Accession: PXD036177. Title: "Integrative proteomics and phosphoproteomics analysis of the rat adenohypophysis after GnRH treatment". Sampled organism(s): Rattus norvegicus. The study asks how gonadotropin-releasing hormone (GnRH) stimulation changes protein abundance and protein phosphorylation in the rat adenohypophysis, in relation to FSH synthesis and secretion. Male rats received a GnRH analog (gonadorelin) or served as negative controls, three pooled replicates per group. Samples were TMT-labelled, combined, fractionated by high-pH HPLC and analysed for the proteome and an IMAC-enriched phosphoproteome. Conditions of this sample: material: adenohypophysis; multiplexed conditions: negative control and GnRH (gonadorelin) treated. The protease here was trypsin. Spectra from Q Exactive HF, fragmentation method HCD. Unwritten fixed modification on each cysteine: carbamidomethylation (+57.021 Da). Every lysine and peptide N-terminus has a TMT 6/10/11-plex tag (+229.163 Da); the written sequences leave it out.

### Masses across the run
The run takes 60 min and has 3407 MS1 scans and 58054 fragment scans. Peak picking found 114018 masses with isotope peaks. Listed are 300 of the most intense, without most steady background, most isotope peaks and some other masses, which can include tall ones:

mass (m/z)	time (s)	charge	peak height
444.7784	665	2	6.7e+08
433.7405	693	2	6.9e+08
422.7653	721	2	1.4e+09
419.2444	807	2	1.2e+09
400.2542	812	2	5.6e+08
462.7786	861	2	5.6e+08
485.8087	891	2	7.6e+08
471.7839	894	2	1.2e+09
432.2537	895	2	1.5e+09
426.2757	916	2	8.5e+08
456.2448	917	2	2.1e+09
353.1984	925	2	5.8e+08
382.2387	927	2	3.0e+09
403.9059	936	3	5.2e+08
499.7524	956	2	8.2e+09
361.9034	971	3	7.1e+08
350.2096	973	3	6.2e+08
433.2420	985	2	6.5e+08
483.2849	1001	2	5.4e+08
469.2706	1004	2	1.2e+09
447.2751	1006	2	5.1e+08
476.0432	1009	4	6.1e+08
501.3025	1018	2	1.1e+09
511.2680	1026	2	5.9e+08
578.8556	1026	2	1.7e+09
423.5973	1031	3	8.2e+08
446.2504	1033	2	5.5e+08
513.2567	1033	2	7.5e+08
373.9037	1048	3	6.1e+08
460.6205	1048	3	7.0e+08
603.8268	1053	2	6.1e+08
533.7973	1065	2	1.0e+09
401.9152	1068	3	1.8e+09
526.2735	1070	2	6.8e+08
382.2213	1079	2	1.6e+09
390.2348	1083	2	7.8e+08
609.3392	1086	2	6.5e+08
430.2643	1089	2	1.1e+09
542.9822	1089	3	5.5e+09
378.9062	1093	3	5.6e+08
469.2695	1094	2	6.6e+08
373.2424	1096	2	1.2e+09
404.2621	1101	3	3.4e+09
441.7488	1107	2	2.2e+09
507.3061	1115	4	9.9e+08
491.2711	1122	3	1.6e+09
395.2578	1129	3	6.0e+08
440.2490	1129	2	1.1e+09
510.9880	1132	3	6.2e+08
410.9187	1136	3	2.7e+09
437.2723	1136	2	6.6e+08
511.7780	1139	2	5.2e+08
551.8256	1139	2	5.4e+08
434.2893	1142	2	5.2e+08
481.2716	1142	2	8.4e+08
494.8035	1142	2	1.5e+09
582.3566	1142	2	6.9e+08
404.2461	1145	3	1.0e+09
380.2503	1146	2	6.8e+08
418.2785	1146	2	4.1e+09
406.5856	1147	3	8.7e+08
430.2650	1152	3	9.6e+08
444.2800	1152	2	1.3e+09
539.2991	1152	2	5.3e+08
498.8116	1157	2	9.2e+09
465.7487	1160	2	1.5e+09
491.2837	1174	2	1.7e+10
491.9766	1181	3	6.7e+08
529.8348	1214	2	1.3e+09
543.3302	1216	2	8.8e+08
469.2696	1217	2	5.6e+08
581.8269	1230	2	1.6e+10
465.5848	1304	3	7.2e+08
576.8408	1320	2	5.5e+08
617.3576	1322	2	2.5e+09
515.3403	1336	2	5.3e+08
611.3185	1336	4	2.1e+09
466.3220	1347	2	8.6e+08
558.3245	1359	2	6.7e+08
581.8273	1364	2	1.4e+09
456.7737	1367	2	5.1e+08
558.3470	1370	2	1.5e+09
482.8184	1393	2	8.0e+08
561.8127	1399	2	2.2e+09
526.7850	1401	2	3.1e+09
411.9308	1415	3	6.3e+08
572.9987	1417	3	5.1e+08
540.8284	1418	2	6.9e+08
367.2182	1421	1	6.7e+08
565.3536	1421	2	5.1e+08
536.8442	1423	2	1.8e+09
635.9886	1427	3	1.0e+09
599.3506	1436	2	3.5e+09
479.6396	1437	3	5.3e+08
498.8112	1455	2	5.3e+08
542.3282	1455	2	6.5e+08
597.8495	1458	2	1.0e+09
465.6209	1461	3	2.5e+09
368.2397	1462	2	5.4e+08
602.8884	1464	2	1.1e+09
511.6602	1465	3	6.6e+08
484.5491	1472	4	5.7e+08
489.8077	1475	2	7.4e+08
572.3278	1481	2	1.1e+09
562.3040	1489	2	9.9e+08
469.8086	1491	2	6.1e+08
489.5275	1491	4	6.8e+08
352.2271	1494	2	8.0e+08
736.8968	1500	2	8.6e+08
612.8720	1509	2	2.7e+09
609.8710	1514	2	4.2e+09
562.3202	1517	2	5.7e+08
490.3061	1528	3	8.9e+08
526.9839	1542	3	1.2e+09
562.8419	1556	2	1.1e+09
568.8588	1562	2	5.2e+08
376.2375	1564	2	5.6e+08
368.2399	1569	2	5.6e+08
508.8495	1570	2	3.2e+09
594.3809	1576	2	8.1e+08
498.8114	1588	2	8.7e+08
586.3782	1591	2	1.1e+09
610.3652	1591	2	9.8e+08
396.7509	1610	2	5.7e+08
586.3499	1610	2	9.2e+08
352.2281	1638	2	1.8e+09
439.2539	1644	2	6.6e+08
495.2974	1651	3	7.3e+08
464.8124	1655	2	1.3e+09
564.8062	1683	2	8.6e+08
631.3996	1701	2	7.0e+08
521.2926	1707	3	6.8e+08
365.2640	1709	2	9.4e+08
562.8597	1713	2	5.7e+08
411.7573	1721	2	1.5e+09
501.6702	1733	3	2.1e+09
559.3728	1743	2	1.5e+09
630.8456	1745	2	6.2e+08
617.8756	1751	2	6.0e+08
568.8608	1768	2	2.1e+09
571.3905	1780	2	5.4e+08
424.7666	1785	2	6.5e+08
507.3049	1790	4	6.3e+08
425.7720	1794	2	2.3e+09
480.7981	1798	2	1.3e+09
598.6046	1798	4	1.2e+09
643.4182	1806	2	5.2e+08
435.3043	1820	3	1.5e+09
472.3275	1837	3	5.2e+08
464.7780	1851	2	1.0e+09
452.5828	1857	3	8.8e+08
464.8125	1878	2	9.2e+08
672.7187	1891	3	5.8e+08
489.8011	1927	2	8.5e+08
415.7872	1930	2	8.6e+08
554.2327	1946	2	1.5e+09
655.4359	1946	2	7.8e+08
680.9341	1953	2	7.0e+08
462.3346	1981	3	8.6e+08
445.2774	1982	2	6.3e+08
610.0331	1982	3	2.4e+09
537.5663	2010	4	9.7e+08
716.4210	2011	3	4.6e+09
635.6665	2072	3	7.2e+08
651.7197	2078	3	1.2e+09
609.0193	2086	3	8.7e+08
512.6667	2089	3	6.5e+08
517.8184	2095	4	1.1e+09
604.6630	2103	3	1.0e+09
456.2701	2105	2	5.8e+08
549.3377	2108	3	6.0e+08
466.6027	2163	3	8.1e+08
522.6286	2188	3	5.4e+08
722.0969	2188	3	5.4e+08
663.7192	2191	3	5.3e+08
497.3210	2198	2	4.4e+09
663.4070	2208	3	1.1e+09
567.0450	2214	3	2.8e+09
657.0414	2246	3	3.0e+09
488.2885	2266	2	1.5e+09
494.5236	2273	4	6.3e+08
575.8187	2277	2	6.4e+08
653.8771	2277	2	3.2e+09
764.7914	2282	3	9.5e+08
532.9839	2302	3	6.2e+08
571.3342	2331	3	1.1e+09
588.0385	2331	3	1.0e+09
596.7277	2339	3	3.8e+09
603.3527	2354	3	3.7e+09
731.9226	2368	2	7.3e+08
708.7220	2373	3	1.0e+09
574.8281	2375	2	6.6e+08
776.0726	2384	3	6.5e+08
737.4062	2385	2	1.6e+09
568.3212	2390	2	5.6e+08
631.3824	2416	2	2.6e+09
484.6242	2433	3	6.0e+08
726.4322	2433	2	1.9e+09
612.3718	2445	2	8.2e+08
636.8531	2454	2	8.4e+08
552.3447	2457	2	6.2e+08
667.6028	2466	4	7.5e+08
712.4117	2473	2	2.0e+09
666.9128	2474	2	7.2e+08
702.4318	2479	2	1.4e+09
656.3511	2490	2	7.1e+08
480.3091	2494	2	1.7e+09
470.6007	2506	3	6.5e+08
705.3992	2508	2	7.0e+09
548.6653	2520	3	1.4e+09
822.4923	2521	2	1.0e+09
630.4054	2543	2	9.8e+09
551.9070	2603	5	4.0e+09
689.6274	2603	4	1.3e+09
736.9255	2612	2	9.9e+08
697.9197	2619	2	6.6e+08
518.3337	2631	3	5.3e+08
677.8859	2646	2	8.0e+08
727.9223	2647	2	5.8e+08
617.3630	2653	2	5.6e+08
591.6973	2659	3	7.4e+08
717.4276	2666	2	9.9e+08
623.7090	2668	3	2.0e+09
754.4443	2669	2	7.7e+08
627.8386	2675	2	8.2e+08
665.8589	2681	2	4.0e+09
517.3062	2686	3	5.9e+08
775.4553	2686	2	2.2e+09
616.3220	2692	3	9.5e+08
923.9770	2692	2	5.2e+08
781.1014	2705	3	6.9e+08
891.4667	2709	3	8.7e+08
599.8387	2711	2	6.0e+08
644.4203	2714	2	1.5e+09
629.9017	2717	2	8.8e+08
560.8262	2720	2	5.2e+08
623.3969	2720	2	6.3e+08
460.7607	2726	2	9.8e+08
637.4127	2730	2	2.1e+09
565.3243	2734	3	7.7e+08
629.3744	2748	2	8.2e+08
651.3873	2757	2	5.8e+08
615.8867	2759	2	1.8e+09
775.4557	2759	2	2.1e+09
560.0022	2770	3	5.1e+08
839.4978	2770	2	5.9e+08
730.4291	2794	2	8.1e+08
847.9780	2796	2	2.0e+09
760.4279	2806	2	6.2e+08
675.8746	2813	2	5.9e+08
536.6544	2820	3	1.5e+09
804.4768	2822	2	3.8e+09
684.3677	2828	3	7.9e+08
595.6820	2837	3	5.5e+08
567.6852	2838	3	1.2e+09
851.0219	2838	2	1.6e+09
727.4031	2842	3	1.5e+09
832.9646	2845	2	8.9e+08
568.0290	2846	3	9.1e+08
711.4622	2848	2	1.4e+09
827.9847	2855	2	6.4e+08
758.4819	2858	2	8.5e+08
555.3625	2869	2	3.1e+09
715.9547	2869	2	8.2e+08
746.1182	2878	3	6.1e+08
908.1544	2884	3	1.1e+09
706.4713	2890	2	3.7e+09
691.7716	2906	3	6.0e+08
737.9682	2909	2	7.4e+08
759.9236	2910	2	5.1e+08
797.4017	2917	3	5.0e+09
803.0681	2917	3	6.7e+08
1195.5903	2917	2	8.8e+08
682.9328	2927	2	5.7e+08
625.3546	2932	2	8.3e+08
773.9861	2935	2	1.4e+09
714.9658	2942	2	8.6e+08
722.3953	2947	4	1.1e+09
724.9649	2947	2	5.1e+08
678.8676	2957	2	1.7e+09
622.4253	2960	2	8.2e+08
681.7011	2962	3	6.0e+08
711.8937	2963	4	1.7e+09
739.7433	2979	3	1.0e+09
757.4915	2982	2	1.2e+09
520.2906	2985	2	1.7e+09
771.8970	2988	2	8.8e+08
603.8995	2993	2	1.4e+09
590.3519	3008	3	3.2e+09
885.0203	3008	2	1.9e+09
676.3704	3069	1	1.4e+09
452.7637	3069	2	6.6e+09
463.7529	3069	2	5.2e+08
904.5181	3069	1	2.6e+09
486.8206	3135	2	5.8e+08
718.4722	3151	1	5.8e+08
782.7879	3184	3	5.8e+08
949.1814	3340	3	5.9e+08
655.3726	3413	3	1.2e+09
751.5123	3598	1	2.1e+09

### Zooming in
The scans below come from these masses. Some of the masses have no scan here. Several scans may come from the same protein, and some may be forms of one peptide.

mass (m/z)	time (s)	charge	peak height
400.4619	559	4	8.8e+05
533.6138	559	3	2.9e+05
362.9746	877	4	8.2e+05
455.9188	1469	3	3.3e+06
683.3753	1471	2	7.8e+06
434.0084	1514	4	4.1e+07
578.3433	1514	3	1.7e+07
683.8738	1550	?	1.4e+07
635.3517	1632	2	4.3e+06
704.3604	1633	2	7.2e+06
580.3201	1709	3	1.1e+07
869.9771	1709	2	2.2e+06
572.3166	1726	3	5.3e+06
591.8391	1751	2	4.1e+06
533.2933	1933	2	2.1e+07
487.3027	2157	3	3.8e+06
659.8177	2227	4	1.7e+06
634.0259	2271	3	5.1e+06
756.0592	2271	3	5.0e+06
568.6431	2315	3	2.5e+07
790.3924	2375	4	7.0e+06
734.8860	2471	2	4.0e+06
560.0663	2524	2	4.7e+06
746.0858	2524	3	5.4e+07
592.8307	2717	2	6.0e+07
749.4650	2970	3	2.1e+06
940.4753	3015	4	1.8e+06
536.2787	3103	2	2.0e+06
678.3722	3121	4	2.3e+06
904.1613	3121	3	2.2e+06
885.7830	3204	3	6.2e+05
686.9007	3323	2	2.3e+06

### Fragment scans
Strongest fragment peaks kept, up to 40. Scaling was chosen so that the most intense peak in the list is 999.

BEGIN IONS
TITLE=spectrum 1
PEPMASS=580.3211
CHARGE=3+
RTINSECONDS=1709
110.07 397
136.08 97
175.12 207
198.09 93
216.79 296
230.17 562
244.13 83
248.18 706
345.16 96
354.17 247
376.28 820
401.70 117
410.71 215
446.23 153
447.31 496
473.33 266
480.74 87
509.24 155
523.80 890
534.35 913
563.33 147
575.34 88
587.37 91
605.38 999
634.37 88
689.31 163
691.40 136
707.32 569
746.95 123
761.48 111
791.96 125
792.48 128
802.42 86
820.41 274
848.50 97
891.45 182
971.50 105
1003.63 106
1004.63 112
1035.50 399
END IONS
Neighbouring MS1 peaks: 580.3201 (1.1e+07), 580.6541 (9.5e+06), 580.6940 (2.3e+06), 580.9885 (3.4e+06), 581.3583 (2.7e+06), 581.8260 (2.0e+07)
Fragment annotation: 376.28 -> y1, 447.31 -> y2, 534.35 -> y3, 605.38 -> y4, 761.48 -> y6, 848.50 -> y7, 707.32 -> b4, 820.41 -> b5, 891.45 -> b6, 1035.50 -> b8, 587.37 -> y4-H2O, 971.50 -> b8-CH4SO, 244.13 -> internal SGV, 230.17 -> whole tag
Rank 1: M(+15.99)ENSLASGVASAK
P(correct): 99%
Source protein: Spliceosome associated factor 3, U4/U6 recycling protein (Sart3, D3ZAS8)

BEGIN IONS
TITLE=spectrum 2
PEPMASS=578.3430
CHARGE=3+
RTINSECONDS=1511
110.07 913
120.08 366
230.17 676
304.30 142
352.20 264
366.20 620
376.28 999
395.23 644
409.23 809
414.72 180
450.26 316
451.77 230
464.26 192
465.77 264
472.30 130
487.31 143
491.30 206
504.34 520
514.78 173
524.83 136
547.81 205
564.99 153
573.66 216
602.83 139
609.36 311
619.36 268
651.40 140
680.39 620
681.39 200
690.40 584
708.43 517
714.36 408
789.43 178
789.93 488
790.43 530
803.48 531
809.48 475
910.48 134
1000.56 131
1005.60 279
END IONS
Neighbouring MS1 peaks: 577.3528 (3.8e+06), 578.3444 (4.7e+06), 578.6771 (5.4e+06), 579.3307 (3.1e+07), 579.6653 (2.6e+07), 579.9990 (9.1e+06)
Fragment annotation: 376.28 -> y1, 491.30 -> y2, 619.36 -> y3, 690.40 -> y4, 803.48 -> y5, 472.30 -> b2, 609.36 -> b3, 680.39 -> b4, 409.23 -> b5²⁺, 465.77 -> b6²⁺, 110.07 -> H immonium, 230.17 -> whole tag
Rank 1: ELHAHLLAQDK
P(correct): 99%
Source protein: Carnitine O-palmitoyltransferase 2, mitochondrial (Cpt2, P18886)
Probably mixed in: DRTEPVTGFQK [z=3] - 504.34 -> y2, 651.40 -> y3, 708.43 -> y4, 809.48 -> y5, 1005.60 -> y7

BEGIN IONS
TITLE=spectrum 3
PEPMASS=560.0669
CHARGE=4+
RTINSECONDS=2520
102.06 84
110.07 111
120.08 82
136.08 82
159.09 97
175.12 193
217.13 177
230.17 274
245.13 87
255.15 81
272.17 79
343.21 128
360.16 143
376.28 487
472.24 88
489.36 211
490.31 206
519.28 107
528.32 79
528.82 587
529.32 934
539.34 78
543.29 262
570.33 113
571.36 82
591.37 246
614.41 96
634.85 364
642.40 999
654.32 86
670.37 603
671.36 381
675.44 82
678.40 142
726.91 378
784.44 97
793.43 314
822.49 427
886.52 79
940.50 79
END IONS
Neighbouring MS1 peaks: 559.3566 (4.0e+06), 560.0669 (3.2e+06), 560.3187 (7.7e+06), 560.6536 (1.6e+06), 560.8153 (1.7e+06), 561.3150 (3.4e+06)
Fragment annotation: 175.12 -> y1, 272.17 -> y2, 343.21 -> y3, 543.29 -> y5, 784.44 -> y7, 570.33 -> b5²⁺, 634.85 -> b6²⁺, 670.37 -> b7²⁺, 726.91 -> b8²⁺, 255.15 -> y2-NH3, 654.32 -> y6-NH3, 102.06 -> E immonium, 136.08 -> Y immonium, 230.17 -> whole tag
Rank 1: YKPYEEALLQAEAPR with an M+1 precursor
P(correct): 99%
Source protein: Spliceosome associated factor 3, U4/U6 recycling protein (Sart3, D3ZAS8)

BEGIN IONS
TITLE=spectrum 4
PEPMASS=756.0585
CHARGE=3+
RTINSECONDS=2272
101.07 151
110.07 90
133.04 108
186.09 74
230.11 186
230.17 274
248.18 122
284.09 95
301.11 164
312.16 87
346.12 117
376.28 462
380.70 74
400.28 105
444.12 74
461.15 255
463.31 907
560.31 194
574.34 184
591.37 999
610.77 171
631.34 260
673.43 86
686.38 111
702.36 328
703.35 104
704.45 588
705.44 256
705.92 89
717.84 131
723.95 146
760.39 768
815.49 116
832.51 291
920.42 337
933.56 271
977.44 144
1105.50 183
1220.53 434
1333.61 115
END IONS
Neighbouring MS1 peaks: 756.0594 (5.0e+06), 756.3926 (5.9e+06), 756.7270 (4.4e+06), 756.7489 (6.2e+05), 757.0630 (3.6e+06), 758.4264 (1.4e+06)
Fragment annotation: 376.28 -> y1, 463.31 -> y2, 591.37 -> y3, 704.45 -> y4, 832.51 -> y5, 933.56 -> y6, 400.28 -> b2, 560.31 -> b3, 631.34 -> b4, 760.39 -> b5, 920.42 -> b6, 977.44 -> b7, 1105.50 -> b8, 1220.53 -> b9, 1333.61 -> b10, 574.34 -> y3-NH3, 815.49 -> y5-NH3, 186.09 -> internal GQ, 230.11 -> internal TQ, 301.11 -> internal GQD, 346.12 -> internal CGQ, 461.15 -> internal CGQD, 101.07 -> Q immonium, 133.04 -> C(cam) immonium, 230.17 -> whole tag
Rank 1: GLCAECGQDLTQLQSK
P(correct): 99%
Source protein: RNA polymerase II subunit A C-terminal domain phosphatase (Ctdp1, A0A0G2K0J7)

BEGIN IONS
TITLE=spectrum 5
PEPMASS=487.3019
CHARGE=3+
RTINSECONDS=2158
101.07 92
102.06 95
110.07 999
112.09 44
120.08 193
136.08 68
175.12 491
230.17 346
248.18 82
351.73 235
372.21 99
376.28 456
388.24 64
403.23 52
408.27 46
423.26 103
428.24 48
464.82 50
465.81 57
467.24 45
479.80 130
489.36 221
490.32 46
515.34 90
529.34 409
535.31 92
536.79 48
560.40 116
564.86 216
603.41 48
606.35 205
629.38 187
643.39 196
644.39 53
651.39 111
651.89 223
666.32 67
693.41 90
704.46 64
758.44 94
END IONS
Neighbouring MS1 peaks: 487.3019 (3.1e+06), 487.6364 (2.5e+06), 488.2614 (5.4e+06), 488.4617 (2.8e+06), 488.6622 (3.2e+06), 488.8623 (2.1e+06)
Fragment annotation: 175.12 -> y1, 403.23 -> y3, 758.44 -> y6, 351.73 -> b2²⁺, 408.27 -> b3²⁺, 464.82 -> b4²⁺, 529.34 -> b5²⁺, 643.39 -> b7²⁺, 102.06 -> E immonium, 112.09 -> R-NH3 immonium, 230.17 -> whole tag
Rank 1: KDLLEIDR
P(correct): 98%
Source protein: Transmembrane anterior posterior transformation 1 (Tapt1, A0A8I6A632)

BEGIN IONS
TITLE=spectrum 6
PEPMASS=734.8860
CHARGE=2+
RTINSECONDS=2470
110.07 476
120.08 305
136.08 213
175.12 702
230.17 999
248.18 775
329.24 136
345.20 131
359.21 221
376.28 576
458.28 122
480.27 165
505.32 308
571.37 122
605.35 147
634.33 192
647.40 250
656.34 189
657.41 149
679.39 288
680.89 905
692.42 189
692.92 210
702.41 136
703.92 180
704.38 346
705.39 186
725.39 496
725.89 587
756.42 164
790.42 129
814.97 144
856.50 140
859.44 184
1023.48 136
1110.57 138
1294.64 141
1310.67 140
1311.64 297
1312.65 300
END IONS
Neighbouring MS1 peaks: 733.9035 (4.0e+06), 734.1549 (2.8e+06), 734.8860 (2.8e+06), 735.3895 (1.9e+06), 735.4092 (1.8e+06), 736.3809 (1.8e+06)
Fragment annotation: 175.12 -> y1, 634.33 -> y5, 359.21 -> b1, 605.35 -> b3, 725.89 -> precursor-H2O²⁺, 120.08 -> F immonium, 230.17 -> whole tag
Rank 1: EFVTESVSWR
P(correct): 90%
Source protein: NEDD4-binding protein 1 (N4bp1, D3ZT79)

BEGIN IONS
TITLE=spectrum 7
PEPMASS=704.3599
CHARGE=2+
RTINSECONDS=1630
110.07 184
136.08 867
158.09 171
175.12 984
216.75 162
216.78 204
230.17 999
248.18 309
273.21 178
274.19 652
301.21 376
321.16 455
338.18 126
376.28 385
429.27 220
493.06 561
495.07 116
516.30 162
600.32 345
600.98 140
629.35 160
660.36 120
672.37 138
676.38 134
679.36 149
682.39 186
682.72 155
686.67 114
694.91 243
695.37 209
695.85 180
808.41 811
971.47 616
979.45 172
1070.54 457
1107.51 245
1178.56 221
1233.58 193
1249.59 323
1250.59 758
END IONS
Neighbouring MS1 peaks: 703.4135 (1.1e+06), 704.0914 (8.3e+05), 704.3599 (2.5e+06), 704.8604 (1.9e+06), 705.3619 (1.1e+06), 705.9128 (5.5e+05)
Fragment annotation: 175.12 -> y1, 338.18 -> y2, 600.32 -> y4, 979.45 -> y7, 1107.51 -> y8, 301.21 -> b1, 429.27 -> b2, 516.30 -> b3, 679.36 -> b4, 808.41 -> b5, 971.47 -> b6, 1070.54 -> b7, 1233.58 -> b8, 158.09 -> y1-NH3, 321.16 -> y2-NH3, 273.21 -> a1, 695.37 -> precursor-H2O²⁺, 695.85 -> precursor-NH3²⁺, 136.08 -> Y immonium, 230.17 -> whole tag
Rank 1: AQSYEYVYR
P(correct): 99%
Source protein: Acetoacetyl-CoA synthetase (Aacs, Q9JMI1)

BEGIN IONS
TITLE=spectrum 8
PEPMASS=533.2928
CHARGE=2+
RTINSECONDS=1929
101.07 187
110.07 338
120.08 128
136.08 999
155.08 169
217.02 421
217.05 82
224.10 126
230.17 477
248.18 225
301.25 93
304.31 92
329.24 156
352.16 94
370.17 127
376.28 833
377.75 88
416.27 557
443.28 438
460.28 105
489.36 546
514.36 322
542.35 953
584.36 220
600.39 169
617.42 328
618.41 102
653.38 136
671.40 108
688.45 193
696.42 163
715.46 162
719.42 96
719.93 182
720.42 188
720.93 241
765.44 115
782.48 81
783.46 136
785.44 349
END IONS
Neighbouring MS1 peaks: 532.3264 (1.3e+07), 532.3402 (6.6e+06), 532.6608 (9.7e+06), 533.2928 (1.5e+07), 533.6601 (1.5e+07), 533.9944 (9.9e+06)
Fragment annotation: 416.27 -> b2, 584.36 -> b4, 671.40 -> b5, 785.44 -> b6, 653.38 -> b5-H2O, 370.17 -> internal PASN, 136.08 -> Y immonium, 230.17 -> whole tag
Rank 1: SVPASNYV
P(correct): 65%
Alternative assignments: anything else, probability 35%
Source protein: Claudin (Cldn4, Q5XIT8), if the peptide is right
Probably mixed in: VNVPGSQAQLK [z=3] - 376.28 -> y1, 443.28 -> b2, 489.36 -> y2, 542.35 -> b3, 617.42 -> y3, 688.45 -> y4, 696.42 -> b5, 783.46 -> b6

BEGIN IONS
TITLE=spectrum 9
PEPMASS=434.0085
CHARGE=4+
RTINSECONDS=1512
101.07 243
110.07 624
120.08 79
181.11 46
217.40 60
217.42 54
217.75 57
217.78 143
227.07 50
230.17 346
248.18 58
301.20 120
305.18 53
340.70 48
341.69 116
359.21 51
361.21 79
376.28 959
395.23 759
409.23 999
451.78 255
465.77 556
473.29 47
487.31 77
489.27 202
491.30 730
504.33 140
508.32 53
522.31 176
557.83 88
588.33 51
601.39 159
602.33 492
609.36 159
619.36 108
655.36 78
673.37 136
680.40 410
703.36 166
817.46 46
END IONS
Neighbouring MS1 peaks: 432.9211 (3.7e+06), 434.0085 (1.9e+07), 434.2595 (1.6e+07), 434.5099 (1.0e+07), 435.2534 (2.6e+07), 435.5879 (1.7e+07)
The same neutral mass as scan 2, in a different charge state and at about the same time. Recurring here: that scan's b3, b4, b5²⁺, b6²⁺, y1, y2 and y3.
Fragment annotation: 376.28 -> y1, 491.30 -> y2, 619.36 -> y3, 359.21 -> b1, 609.36 -> b3, 305.18 -> b3²⁺, 680.40 -> b4, 340.70 -> b4²⁺, 817.46 -> b5, 409.23 -> b5²⁺, 465.77 -> b6²⁺, 522.31 -> b7²⁺, 557.83 -> b8²⁺, 473.29 -> y2-H2O, 602.33 -> y3-NH3, 673.37 -> y4-NH3, 101.07 -> Q immonium, 110.07 -> H immonium, 230.17 -> whole tag
Rank 1: ELHAHLLAQDK
P(correct): 99%
Source protein: Carnitine O-palmitoyltransferase 2, mitochondrial (Cpt2, P18886)

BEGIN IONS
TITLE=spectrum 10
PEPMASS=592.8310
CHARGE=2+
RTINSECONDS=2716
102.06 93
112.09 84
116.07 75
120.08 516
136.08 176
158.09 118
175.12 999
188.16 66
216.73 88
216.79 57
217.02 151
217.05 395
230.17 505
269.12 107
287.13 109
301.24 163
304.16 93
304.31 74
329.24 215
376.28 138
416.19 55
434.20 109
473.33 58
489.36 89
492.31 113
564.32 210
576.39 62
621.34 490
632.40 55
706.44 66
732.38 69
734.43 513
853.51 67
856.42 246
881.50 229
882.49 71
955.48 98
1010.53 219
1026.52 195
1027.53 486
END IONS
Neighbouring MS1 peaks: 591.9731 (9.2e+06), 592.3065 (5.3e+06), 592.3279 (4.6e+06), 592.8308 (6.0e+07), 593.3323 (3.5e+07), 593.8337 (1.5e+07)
Fragment annotation: 175.12 -> y1, 304.16 -> y2, 564.32 -> y4, 856.42 -> y6, 329.24 -> b1, 492.31 -> b2, 621.34 -> b3, 734.43 -> b4, 881.50 -> b5, 158.09 -> y1-NH3, 287.13 -> y2-NH3, 434.20 -> y3-NH3, 301.24 -> a1, 706.44 -> a4, 853.51 -> a5, 102.06 -> E immonium, 112.09 -> R-NH3 immonium, 120.08 -> F immonium, 136.08 -> Y immonium, 230.17 -> whole tag
Rank 1: VYELFER
P(correct): 99%
Source protein: Spliceosome associated factor 3, U4/U6 recycling protein (Sart3, D3ZAS8)

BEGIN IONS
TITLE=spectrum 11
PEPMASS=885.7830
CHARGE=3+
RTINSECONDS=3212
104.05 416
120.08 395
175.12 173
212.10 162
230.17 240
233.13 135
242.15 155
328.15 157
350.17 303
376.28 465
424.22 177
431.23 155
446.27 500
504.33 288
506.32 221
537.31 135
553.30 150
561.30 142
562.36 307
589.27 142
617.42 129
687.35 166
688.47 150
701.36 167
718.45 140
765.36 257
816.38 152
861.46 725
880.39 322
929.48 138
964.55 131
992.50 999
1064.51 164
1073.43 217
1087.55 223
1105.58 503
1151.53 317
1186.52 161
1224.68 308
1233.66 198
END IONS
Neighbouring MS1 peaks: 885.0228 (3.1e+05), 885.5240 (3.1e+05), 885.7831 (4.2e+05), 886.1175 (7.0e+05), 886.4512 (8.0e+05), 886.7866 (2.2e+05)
Fragment annotation: 175.12 -> y1, 446.27 -> y4, 561.30 -> y5, 765.36 -> y7, 880.39 -> y8, 1064.51 -> y10, 1151.53 -> y11, 506.32 -> b2, 861.46 -> b5, 992.50 -> b6, 1105.58 -> b7, 701.36 -> y7-CH4SO, 816.38 -> y8-CH4SO, 1087.55 -> y11-CH4SO, 242.15 -> internal IQ, 104.05 -> M immonium, 230.17 -> whole tag
Rank 1: IYPEEMIQTGISAIDGM(+15.99)N(+0.98)SIAR
P(correct): 99%
Source protein: V-type proton ATPase subunit B, brain isoform (Atp6v1b2, P62815)

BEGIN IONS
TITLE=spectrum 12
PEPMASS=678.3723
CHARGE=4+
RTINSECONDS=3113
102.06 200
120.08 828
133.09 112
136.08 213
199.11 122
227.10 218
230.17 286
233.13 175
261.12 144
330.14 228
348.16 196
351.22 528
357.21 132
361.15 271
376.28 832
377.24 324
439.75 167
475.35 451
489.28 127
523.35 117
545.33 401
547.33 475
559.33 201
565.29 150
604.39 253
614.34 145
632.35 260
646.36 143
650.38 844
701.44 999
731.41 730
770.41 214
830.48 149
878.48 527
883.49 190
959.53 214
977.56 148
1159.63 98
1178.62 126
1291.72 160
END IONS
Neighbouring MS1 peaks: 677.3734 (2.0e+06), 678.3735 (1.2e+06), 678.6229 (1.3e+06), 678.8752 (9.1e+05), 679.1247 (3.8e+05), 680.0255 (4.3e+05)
Fragment annotation: 376.28 -> y1, 475.35 -> y2, 604.39 -> y3, 701.44 -> y4, 351.22 -> y4²⁺, 830.48 -> y5, 959.53 -> y6, 632.35 -> b4, 731.41 -> b5, 878.48 -> b6, 977.56 -> b7, 1178.62 -> b9, 1291.72 -> b10, 614.34 -> b4-H2O, 199.11 -> internal EP-CO, 227.10 -> internal EP, 233.13 -> internal PY-CO, 261.12 -> internal PY, 330.14 -> internal PYS-H2O, 348.16 -> internal PYS, 102.06 -> E immonium, 120.08 -> F immonium, 136.08 -> Y immonium, 230.17 -> whole tag
Rank 1: DSVTVFVSNLPYSIEEPEVK
P(correct): 99%
Source protein: Spliceosome associated factor 3, U4/U6 recycling protein (Sart3, D3ZAS8)

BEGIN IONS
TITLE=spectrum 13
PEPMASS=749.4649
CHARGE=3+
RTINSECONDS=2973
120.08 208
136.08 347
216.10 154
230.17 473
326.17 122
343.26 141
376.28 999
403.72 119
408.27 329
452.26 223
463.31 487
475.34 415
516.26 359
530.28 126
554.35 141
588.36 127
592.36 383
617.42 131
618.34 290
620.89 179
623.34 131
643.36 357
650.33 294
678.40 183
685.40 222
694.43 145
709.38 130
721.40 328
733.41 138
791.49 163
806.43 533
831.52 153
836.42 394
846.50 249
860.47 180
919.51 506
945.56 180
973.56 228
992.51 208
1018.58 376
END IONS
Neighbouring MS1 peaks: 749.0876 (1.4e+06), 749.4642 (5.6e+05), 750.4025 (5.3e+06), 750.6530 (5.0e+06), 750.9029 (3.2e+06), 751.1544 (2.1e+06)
Fragment annotation: 376.28 -> y1, 475.34 -> y2, 617.42 -> y4, 343.26 -> b1, 408.27 -> b3²⁺, 620.89 -> b8²⁺, 694.43 -> b9²⁺, 120.08 -> F immonium, 230.17 -> whole tag
Rank 1: LKDPSALGFLEAAVK
P(correct): 99%
Source protein: Synaptotagmin-6 (Syt6, Q62746)

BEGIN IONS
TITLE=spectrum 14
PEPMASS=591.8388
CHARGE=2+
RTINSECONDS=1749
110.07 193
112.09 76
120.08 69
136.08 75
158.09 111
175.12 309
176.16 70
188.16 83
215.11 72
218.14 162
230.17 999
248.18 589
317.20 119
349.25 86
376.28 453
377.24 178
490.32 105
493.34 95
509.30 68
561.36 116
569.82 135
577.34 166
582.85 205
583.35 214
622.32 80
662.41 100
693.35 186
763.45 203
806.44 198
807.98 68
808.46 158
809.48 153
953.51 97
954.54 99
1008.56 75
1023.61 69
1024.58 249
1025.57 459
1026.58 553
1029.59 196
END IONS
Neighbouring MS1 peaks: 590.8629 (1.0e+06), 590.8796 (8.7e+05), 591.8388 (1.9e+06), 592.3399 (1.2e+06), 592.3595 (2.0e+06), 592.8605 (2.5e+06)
Fragment annotation: 175.12 -> y1, 622.32 -> y6, 693.35 -> y7, 806.44 -> y8, 377.24 -> b1, 490.32 -> b2, 561.36 -> b3, 662.41 -> b4, 763.45 -> b5, 1008.56 -> b8, 158.09 -> y1-NH3, 215.11 -> y2-NH3, 349.25 -> a1, 112.09 -> R-NH3 immonium, 120.08 -> F immonium, 230.17 -> whole tag
Rank 1: FLATTSTGR
P(correct): 99%
Source protein: CACN subunit beta associated regulatory protein (Cbarp, F1MAS1)

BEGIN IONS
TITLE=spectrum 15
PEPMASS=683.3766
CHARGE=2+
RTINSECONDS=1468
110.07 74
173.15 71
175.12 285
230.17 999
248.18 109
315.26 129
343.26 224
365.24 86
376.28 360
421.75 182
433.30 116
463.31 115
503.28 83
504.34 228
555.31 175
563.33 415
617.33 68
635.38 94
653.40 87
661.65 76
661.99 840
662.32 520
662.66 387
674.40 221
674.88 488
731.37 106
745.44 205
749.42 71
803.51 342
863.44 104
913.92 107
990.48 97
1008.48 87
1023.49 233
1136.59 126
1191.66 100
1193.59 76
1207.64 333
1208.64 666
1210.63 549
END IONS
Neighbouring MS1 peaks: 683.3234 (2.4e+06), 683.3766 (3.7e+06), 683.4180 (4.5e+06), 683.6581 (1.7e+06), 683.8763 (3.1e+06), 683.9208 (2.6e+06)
Fragment annotation: 376.28 -> y1, 504.34 -> y2, 635.38 -> y3, 749.42 -> y4, 1023.49 -> y6, 343.26 -> b1, 503.28 -> b2, 617.33 -> b3, 731.37 -> b4, 990.48 -> b6, 315.26 -> a1, 230.17 -> whole tag
Rank 1: LCNNMQK
P(correct): 99%
Source protein: Spliceosome associated factor 3, U4/U6 recycling protein (Sart3, D3ZAS8)

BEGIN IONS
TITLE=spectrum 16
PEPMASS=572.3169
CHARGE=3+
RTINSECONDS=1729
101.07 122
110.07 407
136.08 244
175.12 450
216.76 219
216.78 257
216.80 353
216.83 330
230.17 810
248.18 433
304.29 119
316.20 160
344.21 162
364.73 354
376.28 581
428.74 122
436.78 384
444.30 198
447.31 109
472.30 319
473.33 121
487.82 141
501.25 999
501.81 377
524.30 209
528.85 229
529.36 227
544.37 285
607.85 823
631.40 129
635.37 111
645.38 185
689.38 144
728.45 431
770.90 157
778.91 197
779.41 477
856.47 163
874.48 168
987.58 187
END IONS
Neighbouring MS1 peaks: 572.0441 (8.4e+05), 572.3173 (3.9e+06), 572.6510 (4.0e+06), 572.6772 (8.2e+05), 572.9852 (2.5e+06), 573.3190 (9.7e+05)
Fragment annotation: 175.12 -> y1, 501.25 -> y3, 344.21 -> b1, 501.81 -> b5²⁺, 607.85 -> b7²⁺, 689.38 -> b8²⁺, 136.08 -> Y immonium, 230.17 -> whole tag
Rank 1: NGPFKPN(+0.98)YYR
P(correct): 98%
Source protein: S-adenosylhomocysteine hydrolase-like protein 1 (Ahcyl1, B5DFN2)

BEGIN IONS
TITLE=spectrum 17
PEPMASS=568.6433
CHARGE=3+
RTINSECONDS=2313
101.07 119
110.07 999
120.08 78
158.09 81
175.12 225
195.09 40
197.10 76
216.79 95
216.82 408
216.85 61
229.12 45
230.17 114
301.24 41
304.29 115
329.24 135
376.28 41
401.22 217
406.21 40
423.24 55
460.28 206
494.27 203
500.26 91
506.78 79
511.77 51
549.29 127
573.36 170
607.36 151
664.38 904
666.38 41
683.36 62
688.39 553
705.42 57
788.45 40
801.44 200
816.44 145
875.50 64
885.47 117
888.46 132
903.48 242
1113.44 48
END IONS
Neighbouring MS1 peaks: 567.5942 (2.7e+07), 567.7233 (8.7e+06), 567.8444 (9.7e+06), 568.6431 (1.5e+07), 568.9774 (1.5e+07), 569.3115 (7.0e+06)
Fragment annotation: 175.12 -> y1, 494.27 -> y4, 607.36 -> y5, 664.38 -> y6, 801.44 -> y7, 401.22 -> y7²⁺, 888.46 -> y8, 329.24 -> b1, 460.28 -> b2, 573.36 -> b3, 688.39 -> b4, 903.48 -> b6, 549.29 -> b8²⁺, 158.09 -> y1-NH3, 406.21 -> y3-NH3, 500.26 -> y9-NH3²⁺, 885.47 -> b6-H2O, 511.77 -> b7-H2O²⁺, 683.36 -> b11-NH3²⁺, 301.24 -> a1, 195.09 -> internal HG, 229.12 -> internal LD, 101.07 -> Q immonium, 110.07 -> H immonium, 120.08 -> F immonium, 230.17 -> whole tag
Rank 1: VMLDQSHGLATFR
P(correct): 99%
Source protein: Gamma-glutamylaminecyclotransferase (Ggact, Q4KM86)

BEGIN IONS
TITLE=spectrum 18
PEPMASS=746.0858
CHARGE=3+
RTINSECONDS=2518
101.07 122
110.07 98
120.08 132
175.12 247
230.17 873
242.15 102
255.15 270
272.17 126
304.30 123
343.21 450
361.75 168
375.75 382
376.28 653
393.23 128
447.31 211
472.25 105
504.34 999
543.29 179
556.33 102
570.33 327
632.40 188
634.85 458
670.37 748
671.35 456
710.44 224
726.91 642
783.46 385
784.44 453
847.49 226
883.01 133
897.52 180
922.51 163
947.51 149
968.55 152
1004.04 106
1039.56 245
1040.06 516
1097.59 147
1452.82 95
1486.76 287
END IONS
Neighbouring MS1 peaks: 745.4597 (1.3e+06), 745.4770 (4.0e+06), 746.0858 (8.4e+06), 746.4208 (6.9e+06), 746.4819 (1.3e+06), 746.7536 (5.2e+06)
Fragment annotation: 175.12 -> y1, 272.17 -> y2, 343.21 -> y3, 472.25 -> y4, 543.29 -> y5, 671.35 -> y6, 784.44 -> y7, 897.52 -> y8, 968.55 -> y9, 1097.59 -> y10, 1486.76 -> y13, 922.51 -> y14²⁺, 393.23 -> b1, 375.75 -> b2²⁺, 570.33 -> b5²⁺, 634.85 -> b6²⁺, 670.37 -> b7²⁺, 1452.82 -> b8, 726.91 -> b8²⁺, 783.46 -> b9²⁺, 847.49 -> b10²⁺, 883.01 -> b11²⁺, 255.15 -> y2-NH3, 242.15 -> internal LQ, 101.07 -> Q immonium, 230.17 -> whole tag
Rank 1: YKPYEEALLQAEAPR
P(correct): 99%
Source protein: Spliceosome associated factor 3, U4/U6 recycling protein (Sart3, D3ZAS8)

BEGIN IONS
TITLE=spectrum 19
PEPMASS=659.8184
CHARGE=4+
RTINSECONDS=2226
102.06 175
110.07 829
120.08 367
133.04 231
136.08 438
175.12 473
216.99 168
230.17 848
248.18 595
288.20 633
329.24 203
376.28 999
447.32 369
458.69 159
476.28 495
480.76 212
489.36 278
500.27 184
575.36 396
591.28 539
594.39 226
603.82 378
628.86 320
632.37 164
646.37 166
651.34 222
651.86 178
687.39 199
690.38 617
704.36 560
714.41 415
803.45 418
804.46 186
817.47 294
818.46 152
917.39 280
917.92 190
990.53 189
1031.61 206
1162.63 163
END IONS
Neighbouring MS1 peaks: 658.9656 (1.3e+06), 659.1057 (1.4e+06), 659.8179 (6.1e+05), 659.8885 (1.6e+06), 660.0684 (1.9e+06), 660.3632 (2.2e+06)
Fragment annotation: 175.12 -> y1, 288.20 -> y2, 476.28 -> y4, 575.36 -> y5, 690.38 -> y6, 803.45 -> y7, 591.28 -> b3, 704.36 -> b4, 917.39 -> b14²⁺, 102.06 -> E immonium, 110.07 -> H immonium, 133.04 -> C(cam) immonium, 230.17 -> whole tag
Rank 1: NSCIVCNMGHSNTEIDVTSLR
P(correct): 90%
Source protein: S-adenosylhomocysteine hydrolase-like protein 1 (Ahcyl1, B5DFN2)

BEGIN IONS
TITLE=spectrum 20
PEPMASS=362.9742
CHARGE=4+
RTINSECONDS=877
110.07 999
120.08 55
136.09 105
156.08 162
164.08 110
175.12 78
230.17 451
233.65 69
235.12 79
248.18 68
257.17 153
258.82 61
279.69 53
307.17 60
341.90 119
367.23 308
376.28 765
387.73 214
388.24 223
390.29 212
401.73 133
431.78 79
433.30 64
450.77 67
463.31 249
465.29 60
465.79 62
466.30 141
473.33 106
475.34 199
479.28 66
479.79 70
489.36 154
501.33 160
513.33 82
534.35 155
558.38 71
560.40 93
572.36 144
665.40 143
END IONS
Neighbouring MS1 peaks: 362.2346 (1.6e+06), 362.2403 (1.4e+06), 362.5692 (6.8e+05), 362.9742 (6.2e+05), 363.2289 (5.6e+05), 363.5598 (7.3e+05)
Fragment annotation: 376.28 -> y1, 463.31 -> y2, 534.35 -> y3, 665.40 -> b4, 401.73 -> b5²⁺, 110.07 -> H immonium, 230.17 -> whole tag
Rank 1: LHGQHLASK
P(correct): 98%
Source protein: Torsin-3A (Tor3a, Q5M936)

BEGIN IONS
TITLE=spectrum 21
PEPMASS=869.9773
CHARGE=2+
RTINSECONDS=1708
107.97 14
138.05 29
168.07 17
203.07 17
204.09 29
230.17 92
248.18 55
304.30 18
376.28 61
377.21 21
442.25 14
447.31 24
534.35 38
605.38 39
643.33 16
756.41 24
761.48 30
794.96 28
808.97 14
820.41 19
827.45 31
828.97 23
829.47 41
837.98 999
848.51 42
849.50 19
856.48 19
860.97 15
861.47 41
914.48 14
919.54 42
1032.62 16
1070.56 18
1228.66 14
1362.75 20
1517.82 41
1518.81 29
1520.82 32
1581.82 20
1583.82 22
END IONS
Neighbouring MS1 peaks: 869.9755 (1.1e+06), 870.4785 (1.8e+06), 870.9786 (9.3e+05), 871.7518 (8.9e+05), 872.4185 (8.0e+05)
Same neutral mass as scan 1, at another charge and at about the same time. Shared peaks include scan 1's b5, y1, y2, y3, y4, y6 and y7.
Fragment annotation: 376.28 -> y1, 447.31 -> y2, 534.35 -> y3, 605.38 -> y4, 761.48 -> y6, 848.51 -> y7, 919.54 -> y8, 1032.62 -> y9, 1362.75 -> y12, 377.21 -> b1, 820.41 -> b5, 442.25 -> b2-CH4SO, 643.33 -> b4-CH4SO, 756.41 -> b5-CH4SO, 827.45 -> b6-CH4SO, 914.48 -> b7-CH4SO, 837.98 -> precursor-CH4SO²⁺, 860.97 -> precursor-H2O²⁺, 861.47 -> precursor-NH3²⁺, 230.17 -> whole tag
Rank 1: M(+15.99)ENSLASGVASAK
P(correct): 99%
Source protein: Spliceosome associated factor 3, U4/U6 recycling protein (Sart3, D3ZAS8)

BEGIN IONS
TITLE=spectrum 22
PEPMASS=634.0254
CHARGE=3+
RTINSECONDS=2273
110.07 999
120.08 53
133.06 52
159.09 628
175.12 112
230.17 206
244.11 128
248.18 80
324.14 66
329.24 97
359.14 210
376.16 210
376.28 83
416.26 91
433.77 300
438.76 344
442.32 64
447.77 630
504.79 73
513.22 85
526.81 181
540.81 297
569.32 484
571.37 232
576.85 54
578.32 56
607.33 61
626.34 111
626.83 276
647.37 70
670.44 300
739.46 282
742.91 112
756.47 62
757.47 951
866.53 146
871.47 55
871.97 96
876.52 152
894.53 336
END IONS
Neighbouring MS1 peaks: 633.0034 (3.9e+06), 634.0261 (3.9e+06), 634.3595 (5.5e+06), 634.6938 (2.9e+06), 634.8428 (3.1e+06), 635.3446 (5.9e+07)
Fragment annotation: 175.12 -> y1, 416.26 -> y3, 647.37 -> y8²⁺, 607.33 -> b3, 742.91 -> b8²⁺, 230.17 -> whole tag
Rank 1: YVDLYKEDLQR
P(correct): 90%
Source protein: Torsin-3A (Tor3a, Q5M936)

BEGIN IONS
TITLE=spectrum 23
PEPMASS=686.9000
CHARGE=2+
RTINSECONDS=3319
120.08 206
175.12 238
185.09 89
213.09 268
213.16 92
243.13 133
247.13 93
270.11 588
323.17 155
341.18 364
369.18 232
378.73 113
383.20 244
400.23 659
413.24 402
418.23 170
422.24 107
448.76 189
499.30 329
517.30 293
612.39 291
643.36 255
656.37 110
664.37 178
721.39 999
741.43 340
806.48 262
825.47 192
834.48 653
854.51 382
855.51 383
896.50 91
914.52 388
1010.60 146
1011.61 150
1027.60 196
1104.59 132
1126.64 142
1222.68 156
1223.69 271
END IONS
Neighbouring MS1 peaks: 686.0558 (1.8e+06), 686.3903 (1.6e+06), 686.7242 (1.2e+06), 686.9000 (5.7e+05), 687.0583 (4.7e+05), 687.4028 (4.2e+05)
Fragment annotation: 247.13 -> y2, 643.36 -> b4, 914.52 -> b7, 1027.60 -> b8, 1010.60 -> y10-H2O, 825.47 -> b6-H2O, 896.50 -> b7-H2O, 1011.61 -> y10-H2O+i
Rank 1: DLNALSALVLD
P(correct): 90%
Source protein: NEDD4-binding protein 1 (N4bp1, D3ZT79)
Probably mixed in: GMVFGIPDGVLELVPQR [z=3] - 175.12 -> y1, 400.23 -> y3, 418.23 -> b2, 499.30 -> y4, 517.30 -> b3, 664.37 -> b4, 721.39 -> b5, 741.43 -> y6, 834.48 -> b6, 854.51 -> y7, 1222.68 -> y11

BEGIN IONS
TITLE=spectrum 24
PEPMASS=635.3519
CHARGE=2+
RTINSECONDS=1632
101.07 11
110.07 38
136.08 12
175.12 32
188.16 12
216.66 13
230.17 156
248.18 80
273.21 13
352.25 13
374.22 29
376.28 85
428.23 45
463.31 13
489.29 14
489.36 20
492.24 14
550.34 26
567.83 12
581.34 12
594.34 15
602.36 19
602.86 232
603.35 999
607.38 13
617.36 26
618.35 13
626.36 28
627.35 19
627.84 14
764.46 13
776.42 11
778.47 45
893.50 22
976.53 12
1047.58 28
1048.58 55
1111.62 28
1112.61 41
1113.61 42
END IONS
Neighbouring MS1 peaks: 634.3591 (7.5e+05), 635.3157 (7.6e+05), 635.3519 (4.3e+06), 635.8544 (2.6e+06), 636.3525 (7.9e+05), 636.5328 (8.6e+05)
Fragment annotation: 376.28 -> y1, 489.36 -> y2, 778.47 -> y5, 893.50 -> y6, 492.24 -> b2, 428.23 -> b2-CH4SO, 603.35 -> precursor-CH4SO²⁺, 230.17 -> whole tag
Rank 1: M(+15.99)DGMTIK
P(correct): 50%
Alternative assignments: M(+15.99)DMGTIK, probability 20%; anything else, probability 30%
The evidence is split between these peptides.
Source protein: Spliceosome associated factor 3, U4/U6 recycling protein (Sart3, D3ZAS8), if the peptide is right

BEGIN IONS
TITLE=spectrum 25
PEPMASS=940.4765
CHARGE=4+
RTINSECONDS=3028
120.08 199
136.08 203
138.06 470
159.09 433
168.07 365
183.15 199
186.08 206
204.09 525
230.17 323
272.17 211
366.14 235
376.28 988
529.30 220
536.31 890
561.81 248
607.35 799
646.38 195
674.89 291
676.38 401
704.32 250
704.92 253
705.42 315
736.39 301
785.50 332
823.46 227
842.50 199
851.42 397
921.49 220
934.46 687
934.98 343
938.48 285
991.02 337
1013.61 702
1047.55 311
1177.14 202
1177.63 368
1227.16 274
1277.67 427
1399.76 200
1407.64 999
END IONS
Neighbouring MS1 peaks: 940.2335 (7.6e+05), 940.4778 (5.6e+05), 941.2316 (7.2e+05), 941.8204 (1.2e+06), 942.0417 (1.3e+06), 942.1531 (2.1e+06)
Fragment annotation: 376.28 -> y1, 676.38 -> y4, 823.46 -> y5, 938.48 -> y6, 1277.67 -> y9, 646.38 -> b7²⁺, 674.89 -> b8²⁺, 934.46 -> b12²⁺, 991.02 -> b13²⁺, 1047.55 -> b14²⁺, 120.08 -> F immonium, 136.08 -> Y immonium, 159.09 -> W immonium, 230.17 -> whole tag
Rank 1: FKEPPAYGPM(+15.99)CDILWSDPLEDFGNEK
P(correct): 90%
Source protein: Protein phosphatase 3 catalytic subunit alpha (Ppp3ca, P63329)

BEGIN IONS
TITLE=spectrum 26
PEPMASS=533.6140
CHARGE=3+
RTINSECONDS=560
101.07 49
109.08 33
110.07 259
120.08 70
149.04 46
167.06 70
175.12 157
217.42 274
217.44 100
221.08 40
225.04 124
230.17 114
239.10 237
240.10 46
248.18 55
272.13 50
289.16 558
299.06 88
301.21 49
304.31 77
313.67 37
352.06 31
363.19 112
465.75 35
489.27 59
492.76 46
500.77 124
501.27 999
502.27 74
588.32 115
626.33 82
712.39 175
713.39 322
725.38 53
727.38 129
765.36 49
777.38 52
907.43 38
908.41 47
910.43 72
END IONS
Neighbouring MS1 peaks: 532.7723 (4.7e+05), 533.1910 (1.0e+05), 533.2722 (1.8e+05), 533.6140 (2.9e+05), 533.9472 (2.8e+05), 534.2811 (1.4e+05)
Fragment annotation: 175.12 -> y1, 489.27 -> y4, 626.33 -> y5, 313.67 -> y5²⁺, 727.38 -> y6, 588.32 -> b3, 725.38 -> b4, 363.19 -> b4²⁺, 101.07 -> Q immonium, 110.07 -> H immonium, 120.08 -> F immonium, 230.17 -> whole tag
Rank 1: TQEHFTHNTVR
P(correct): 99%
Source protein: Protein phosphatase 3 catalytic subunit alpha (Ppp3ca, P63329)

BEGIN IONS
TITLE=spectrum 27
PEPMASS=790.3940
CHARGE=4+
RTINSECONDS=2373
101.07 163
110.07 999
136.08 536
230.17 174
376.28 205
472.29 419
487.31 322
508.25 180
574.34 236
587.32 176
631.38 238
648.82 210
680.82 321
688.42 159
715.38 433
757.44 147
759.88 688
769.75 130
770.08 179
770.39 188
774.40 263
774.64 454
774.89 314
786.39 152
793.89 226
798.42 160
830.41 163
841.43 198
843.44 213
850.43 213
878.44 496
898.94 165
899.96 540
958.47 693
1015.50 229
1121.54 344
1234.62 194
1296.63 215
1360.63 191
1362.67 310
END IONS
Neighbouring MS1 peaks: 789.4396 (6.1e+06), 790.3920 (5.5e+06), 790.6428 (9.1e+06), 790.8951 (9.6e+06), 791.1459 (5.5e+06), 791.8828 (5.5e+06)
Fragment annotation: 472.29 -> y4, 587.32 -> y5, 715.38 -> y6, 878.44 -> y7, 1015.50 -> y8, 508.25 -> y8²⁺, 1360.63 -> y11, 680.82 -> y11²⁺, 830.41 -> y14²⁺, 898.94 -> y15²⁺, 487.31 -> b3, 574.34 -> b4, 843.44 -> b7, 958.47 -> b8, 1121.54 -> b9, 1234.62 -> b10, 1362.67 -> b11, 793.89 -> b13²⁺, 850.43 -> b14²⁺, 899.96 -> b15²⁺, 1296.63 -> y11-CH4SO, 648.82 -> y11-CH4SO²⁺, 798.42 -> y14-CH4SO²⁺, 841.43 -> b14-H2O²⁺, 101.07 -> Q immonium, 110.07 -> H immonium, 136.08 -> Y immonium, 230.17 -> whole tag
Rank 1: SAVSGPDDYLQHSIVPTM(+15.99)HYQDSLPR
P(correct): 80%
Alternative assignments: SAVSGPDDYLQHSIVP(+15.99)TMHYQDSLPR, probability 20%
The peaks do not settle the modification site.
Source protein: Carnitine O-palmitoyltransferase 2, mitochondrial (Cpt2, P18886)

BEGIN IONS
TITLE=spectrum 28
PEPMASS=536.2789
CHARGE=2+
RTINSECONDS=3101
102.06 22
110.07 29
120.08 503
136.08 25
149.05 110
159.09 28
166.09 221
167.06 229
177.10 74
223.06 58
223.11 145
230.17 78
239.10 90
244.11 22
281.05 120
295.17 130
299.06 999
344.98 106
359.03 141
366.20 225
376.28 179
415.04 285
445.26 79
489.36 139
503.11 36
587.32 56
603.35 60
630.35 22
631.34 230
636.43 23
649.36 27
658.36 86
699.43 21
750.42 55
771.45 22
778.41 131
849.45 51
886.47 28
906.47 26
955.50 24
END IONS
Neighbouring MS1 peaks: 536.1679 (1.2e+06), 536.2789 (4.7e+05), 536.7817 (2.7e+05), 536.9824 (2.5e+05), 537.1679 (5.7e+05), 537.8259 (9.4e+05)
Fragment annotation: 166.09 -> y1, 223.11 -> y2, 445.26 -> b3, 631.34 -> b4, 778.41 -> b5, 849.45 -> b6, 906.47 -> b7, 603.35 -> a4, 750.42 -> a5, 120.08 -> F immonium, 159.09 -> W immonium, 230.17 -> whole tag
Rank 1: GGTWFAGF
P(correct): 99%
Source protein: NADH dehydrogenase [ubiquinone] flavoprotein 1, mitochondrial (Ndufv1, A0A8I6ALF5)

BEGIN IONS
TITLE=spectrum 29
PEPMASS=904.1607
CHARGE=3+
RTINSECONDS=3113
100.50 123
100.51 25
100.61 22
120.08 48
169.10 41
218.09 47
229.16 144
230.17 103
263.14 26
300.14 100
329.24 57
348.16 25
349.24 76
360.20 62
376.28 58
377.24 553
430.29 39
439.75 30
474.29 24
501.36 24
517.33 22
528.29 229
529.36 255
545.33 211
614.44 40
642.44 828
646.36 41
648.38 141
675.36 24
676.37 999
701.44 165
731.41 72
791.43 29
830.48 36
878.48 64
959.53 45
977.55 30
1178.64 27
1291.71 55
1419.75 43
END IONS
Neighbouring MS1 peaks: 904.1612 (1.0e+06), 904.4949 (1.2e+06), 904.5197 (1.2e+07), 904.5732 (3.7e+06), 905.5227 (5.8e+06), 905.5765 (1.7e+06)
The same neutral mass as scan 12, in a different charge state and at about the same time. Recurring here: that scan's b5, b6, b7, b10, y1, y4, y5 and y6.
Fragment annotation: 376.28 -> y1, 701.44 -> y4, 830.48 -> y5, 959.53 -> y6, 1419.75 -> y10, 731.41 -> b5, 878.48 -> b6, 977.55 -> b7, 1291.71 -> b10, 120.08 -> F immonium, 230.17 -> whole tag
Rank 1: DSVTVFVSNLPYSIEEPEVK
P(correct): 90%
Source protein: Spliceosome associated factor 3, U4/U6 recycling protein (Sart3, D3ZAS8)

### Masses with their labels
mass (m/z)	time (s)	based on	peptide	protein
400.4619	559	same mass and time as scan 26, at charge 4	TQEHFTHNTVR	Ppp3ca
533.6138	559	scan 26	TQEHFTHNTVR	Ppp3ca
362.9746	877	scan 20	LHGQHLASK	Tor3a
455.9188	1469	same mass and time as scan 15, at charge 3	LCNNMQK	Sart3
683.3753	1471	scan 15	LCNNMQK	Sart3
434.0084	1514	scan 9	ELHAHLLAQDK	Cpt2
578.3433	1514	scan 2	ELHAHLLAQDK	Cpt2
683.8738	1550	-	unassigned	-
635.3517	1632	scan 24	M(+15.99)DGMTIK (only a guess)	Sart3, if the peptide is right
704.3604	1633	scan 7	AQSYEYVYR	Aacs
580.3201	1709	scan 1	M(+15.99)ENSLASGVASAK	Sart3
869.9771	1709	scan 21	M(+15.99)ENSLASGVASAK	Sart3
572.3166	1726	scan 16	NGPFKPN(+0.98)YYR	Ahcyl1
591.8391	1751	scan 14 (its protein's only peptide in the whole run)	FLATTSTGR	Cbarp (rests on one peptide)
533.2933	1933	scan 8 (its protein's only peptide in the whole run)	SVPASNYV (uncertain)	Cldn4, if the peptide is right (rests on one peptide)
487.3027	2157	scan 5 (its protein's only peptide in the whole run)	KDLLEIDR	Tapt1 (rests on one peptide)
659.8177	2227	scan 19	NSCIVCNMGHSNTEIDVTSLR	Ahcyl1
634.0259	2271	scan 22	YVDLYKEDLQR	Tor3a
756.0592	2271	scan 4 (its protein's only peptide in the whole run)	GLCAECGQDLTQLQSK	Ctdp1 (rests on one peptide)
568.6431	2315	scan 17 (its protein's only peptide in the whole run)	VMLDQSHGLATFR	Ggact (rests on one peptide)
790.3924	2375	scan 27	SAVSGPDDYLQHSIVPTM(+15.99)HYQDSLPR (site uncertain)	Cpt2
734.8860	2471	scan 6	EFVTESVSWR	N4bp1
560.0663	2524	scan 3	YKPYEEALLQAEAPR with an M+1 precursor	Sart3
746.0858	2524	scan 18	YKPYEEALLQAEAPR	Sart3
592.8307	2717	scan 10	VYELFER	Sart3
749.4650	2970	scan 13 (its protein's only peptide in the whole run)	LKDPSALGFLEAAVK	Syt6 (rests on one peptide)
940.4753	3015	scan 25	FKEPPAYGPM(+15.99)CDILWSDPLEDFGNEK	Ppp3ca
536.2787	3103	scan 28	GGTWFAGF	Ndufv1
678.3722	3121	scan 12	DSVTVFVSNLPYSIEEPEVK	Sart3
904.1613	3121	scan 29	DSVTVFVSNLPYSIEEPEVK	Sart3
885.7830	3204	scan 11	IYPEEMIQTGISAIDGM(+15.99)N(+0.98)SIAR	Atp6v1b2
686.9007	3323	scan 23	DLNALSALVLD	N4bp1

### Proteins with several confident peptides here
- Scans 1, 3, 10, 12, 15, 18, 21 and 29: 5 peptides of Spliceosome associated factor 3, U4/U6 recycling protein (Sart3, D3ZAS8). These scans cover residues 168-174, 312-326, 502-508, 664-676 and 718-737 of its 978 residues. Scan 24 may belong here too.
- Scans 2, 9 and 27: 2 peptides of Carnitine O-palmitoyltransferase 2, mitochondrial (Cpt2, P18886). These scans cover residues 26-51 and 94-104 of its 658 residues.
- Scans 6 and 23: 2 peptides of NEDD4-binding protein 1 (N4bp1, D3ZT79). These scans cover residues 725-734 and 883-893 of its 893 residues.
- Scans 16 and 19: 2 peptides of S-adenosylhomocysteine hydrolase-like protein 1 (Ahcyl1, B5DFN2). These scans cover residues 343-363 and 473-482 of its 483 residues.
- Scans 20 and 22: 2 peptides of Torsin-3A (Tor3a, Q5M936). These scans cover residues 132-140 and 206-216 of its 395 residues.
- Scans 25 and 26: 2 peptides of Protein phosphatase 3 catalytic subunit alpha (Ppp3ca, P63329). These scans cover residues 218-254 of its 521 residues.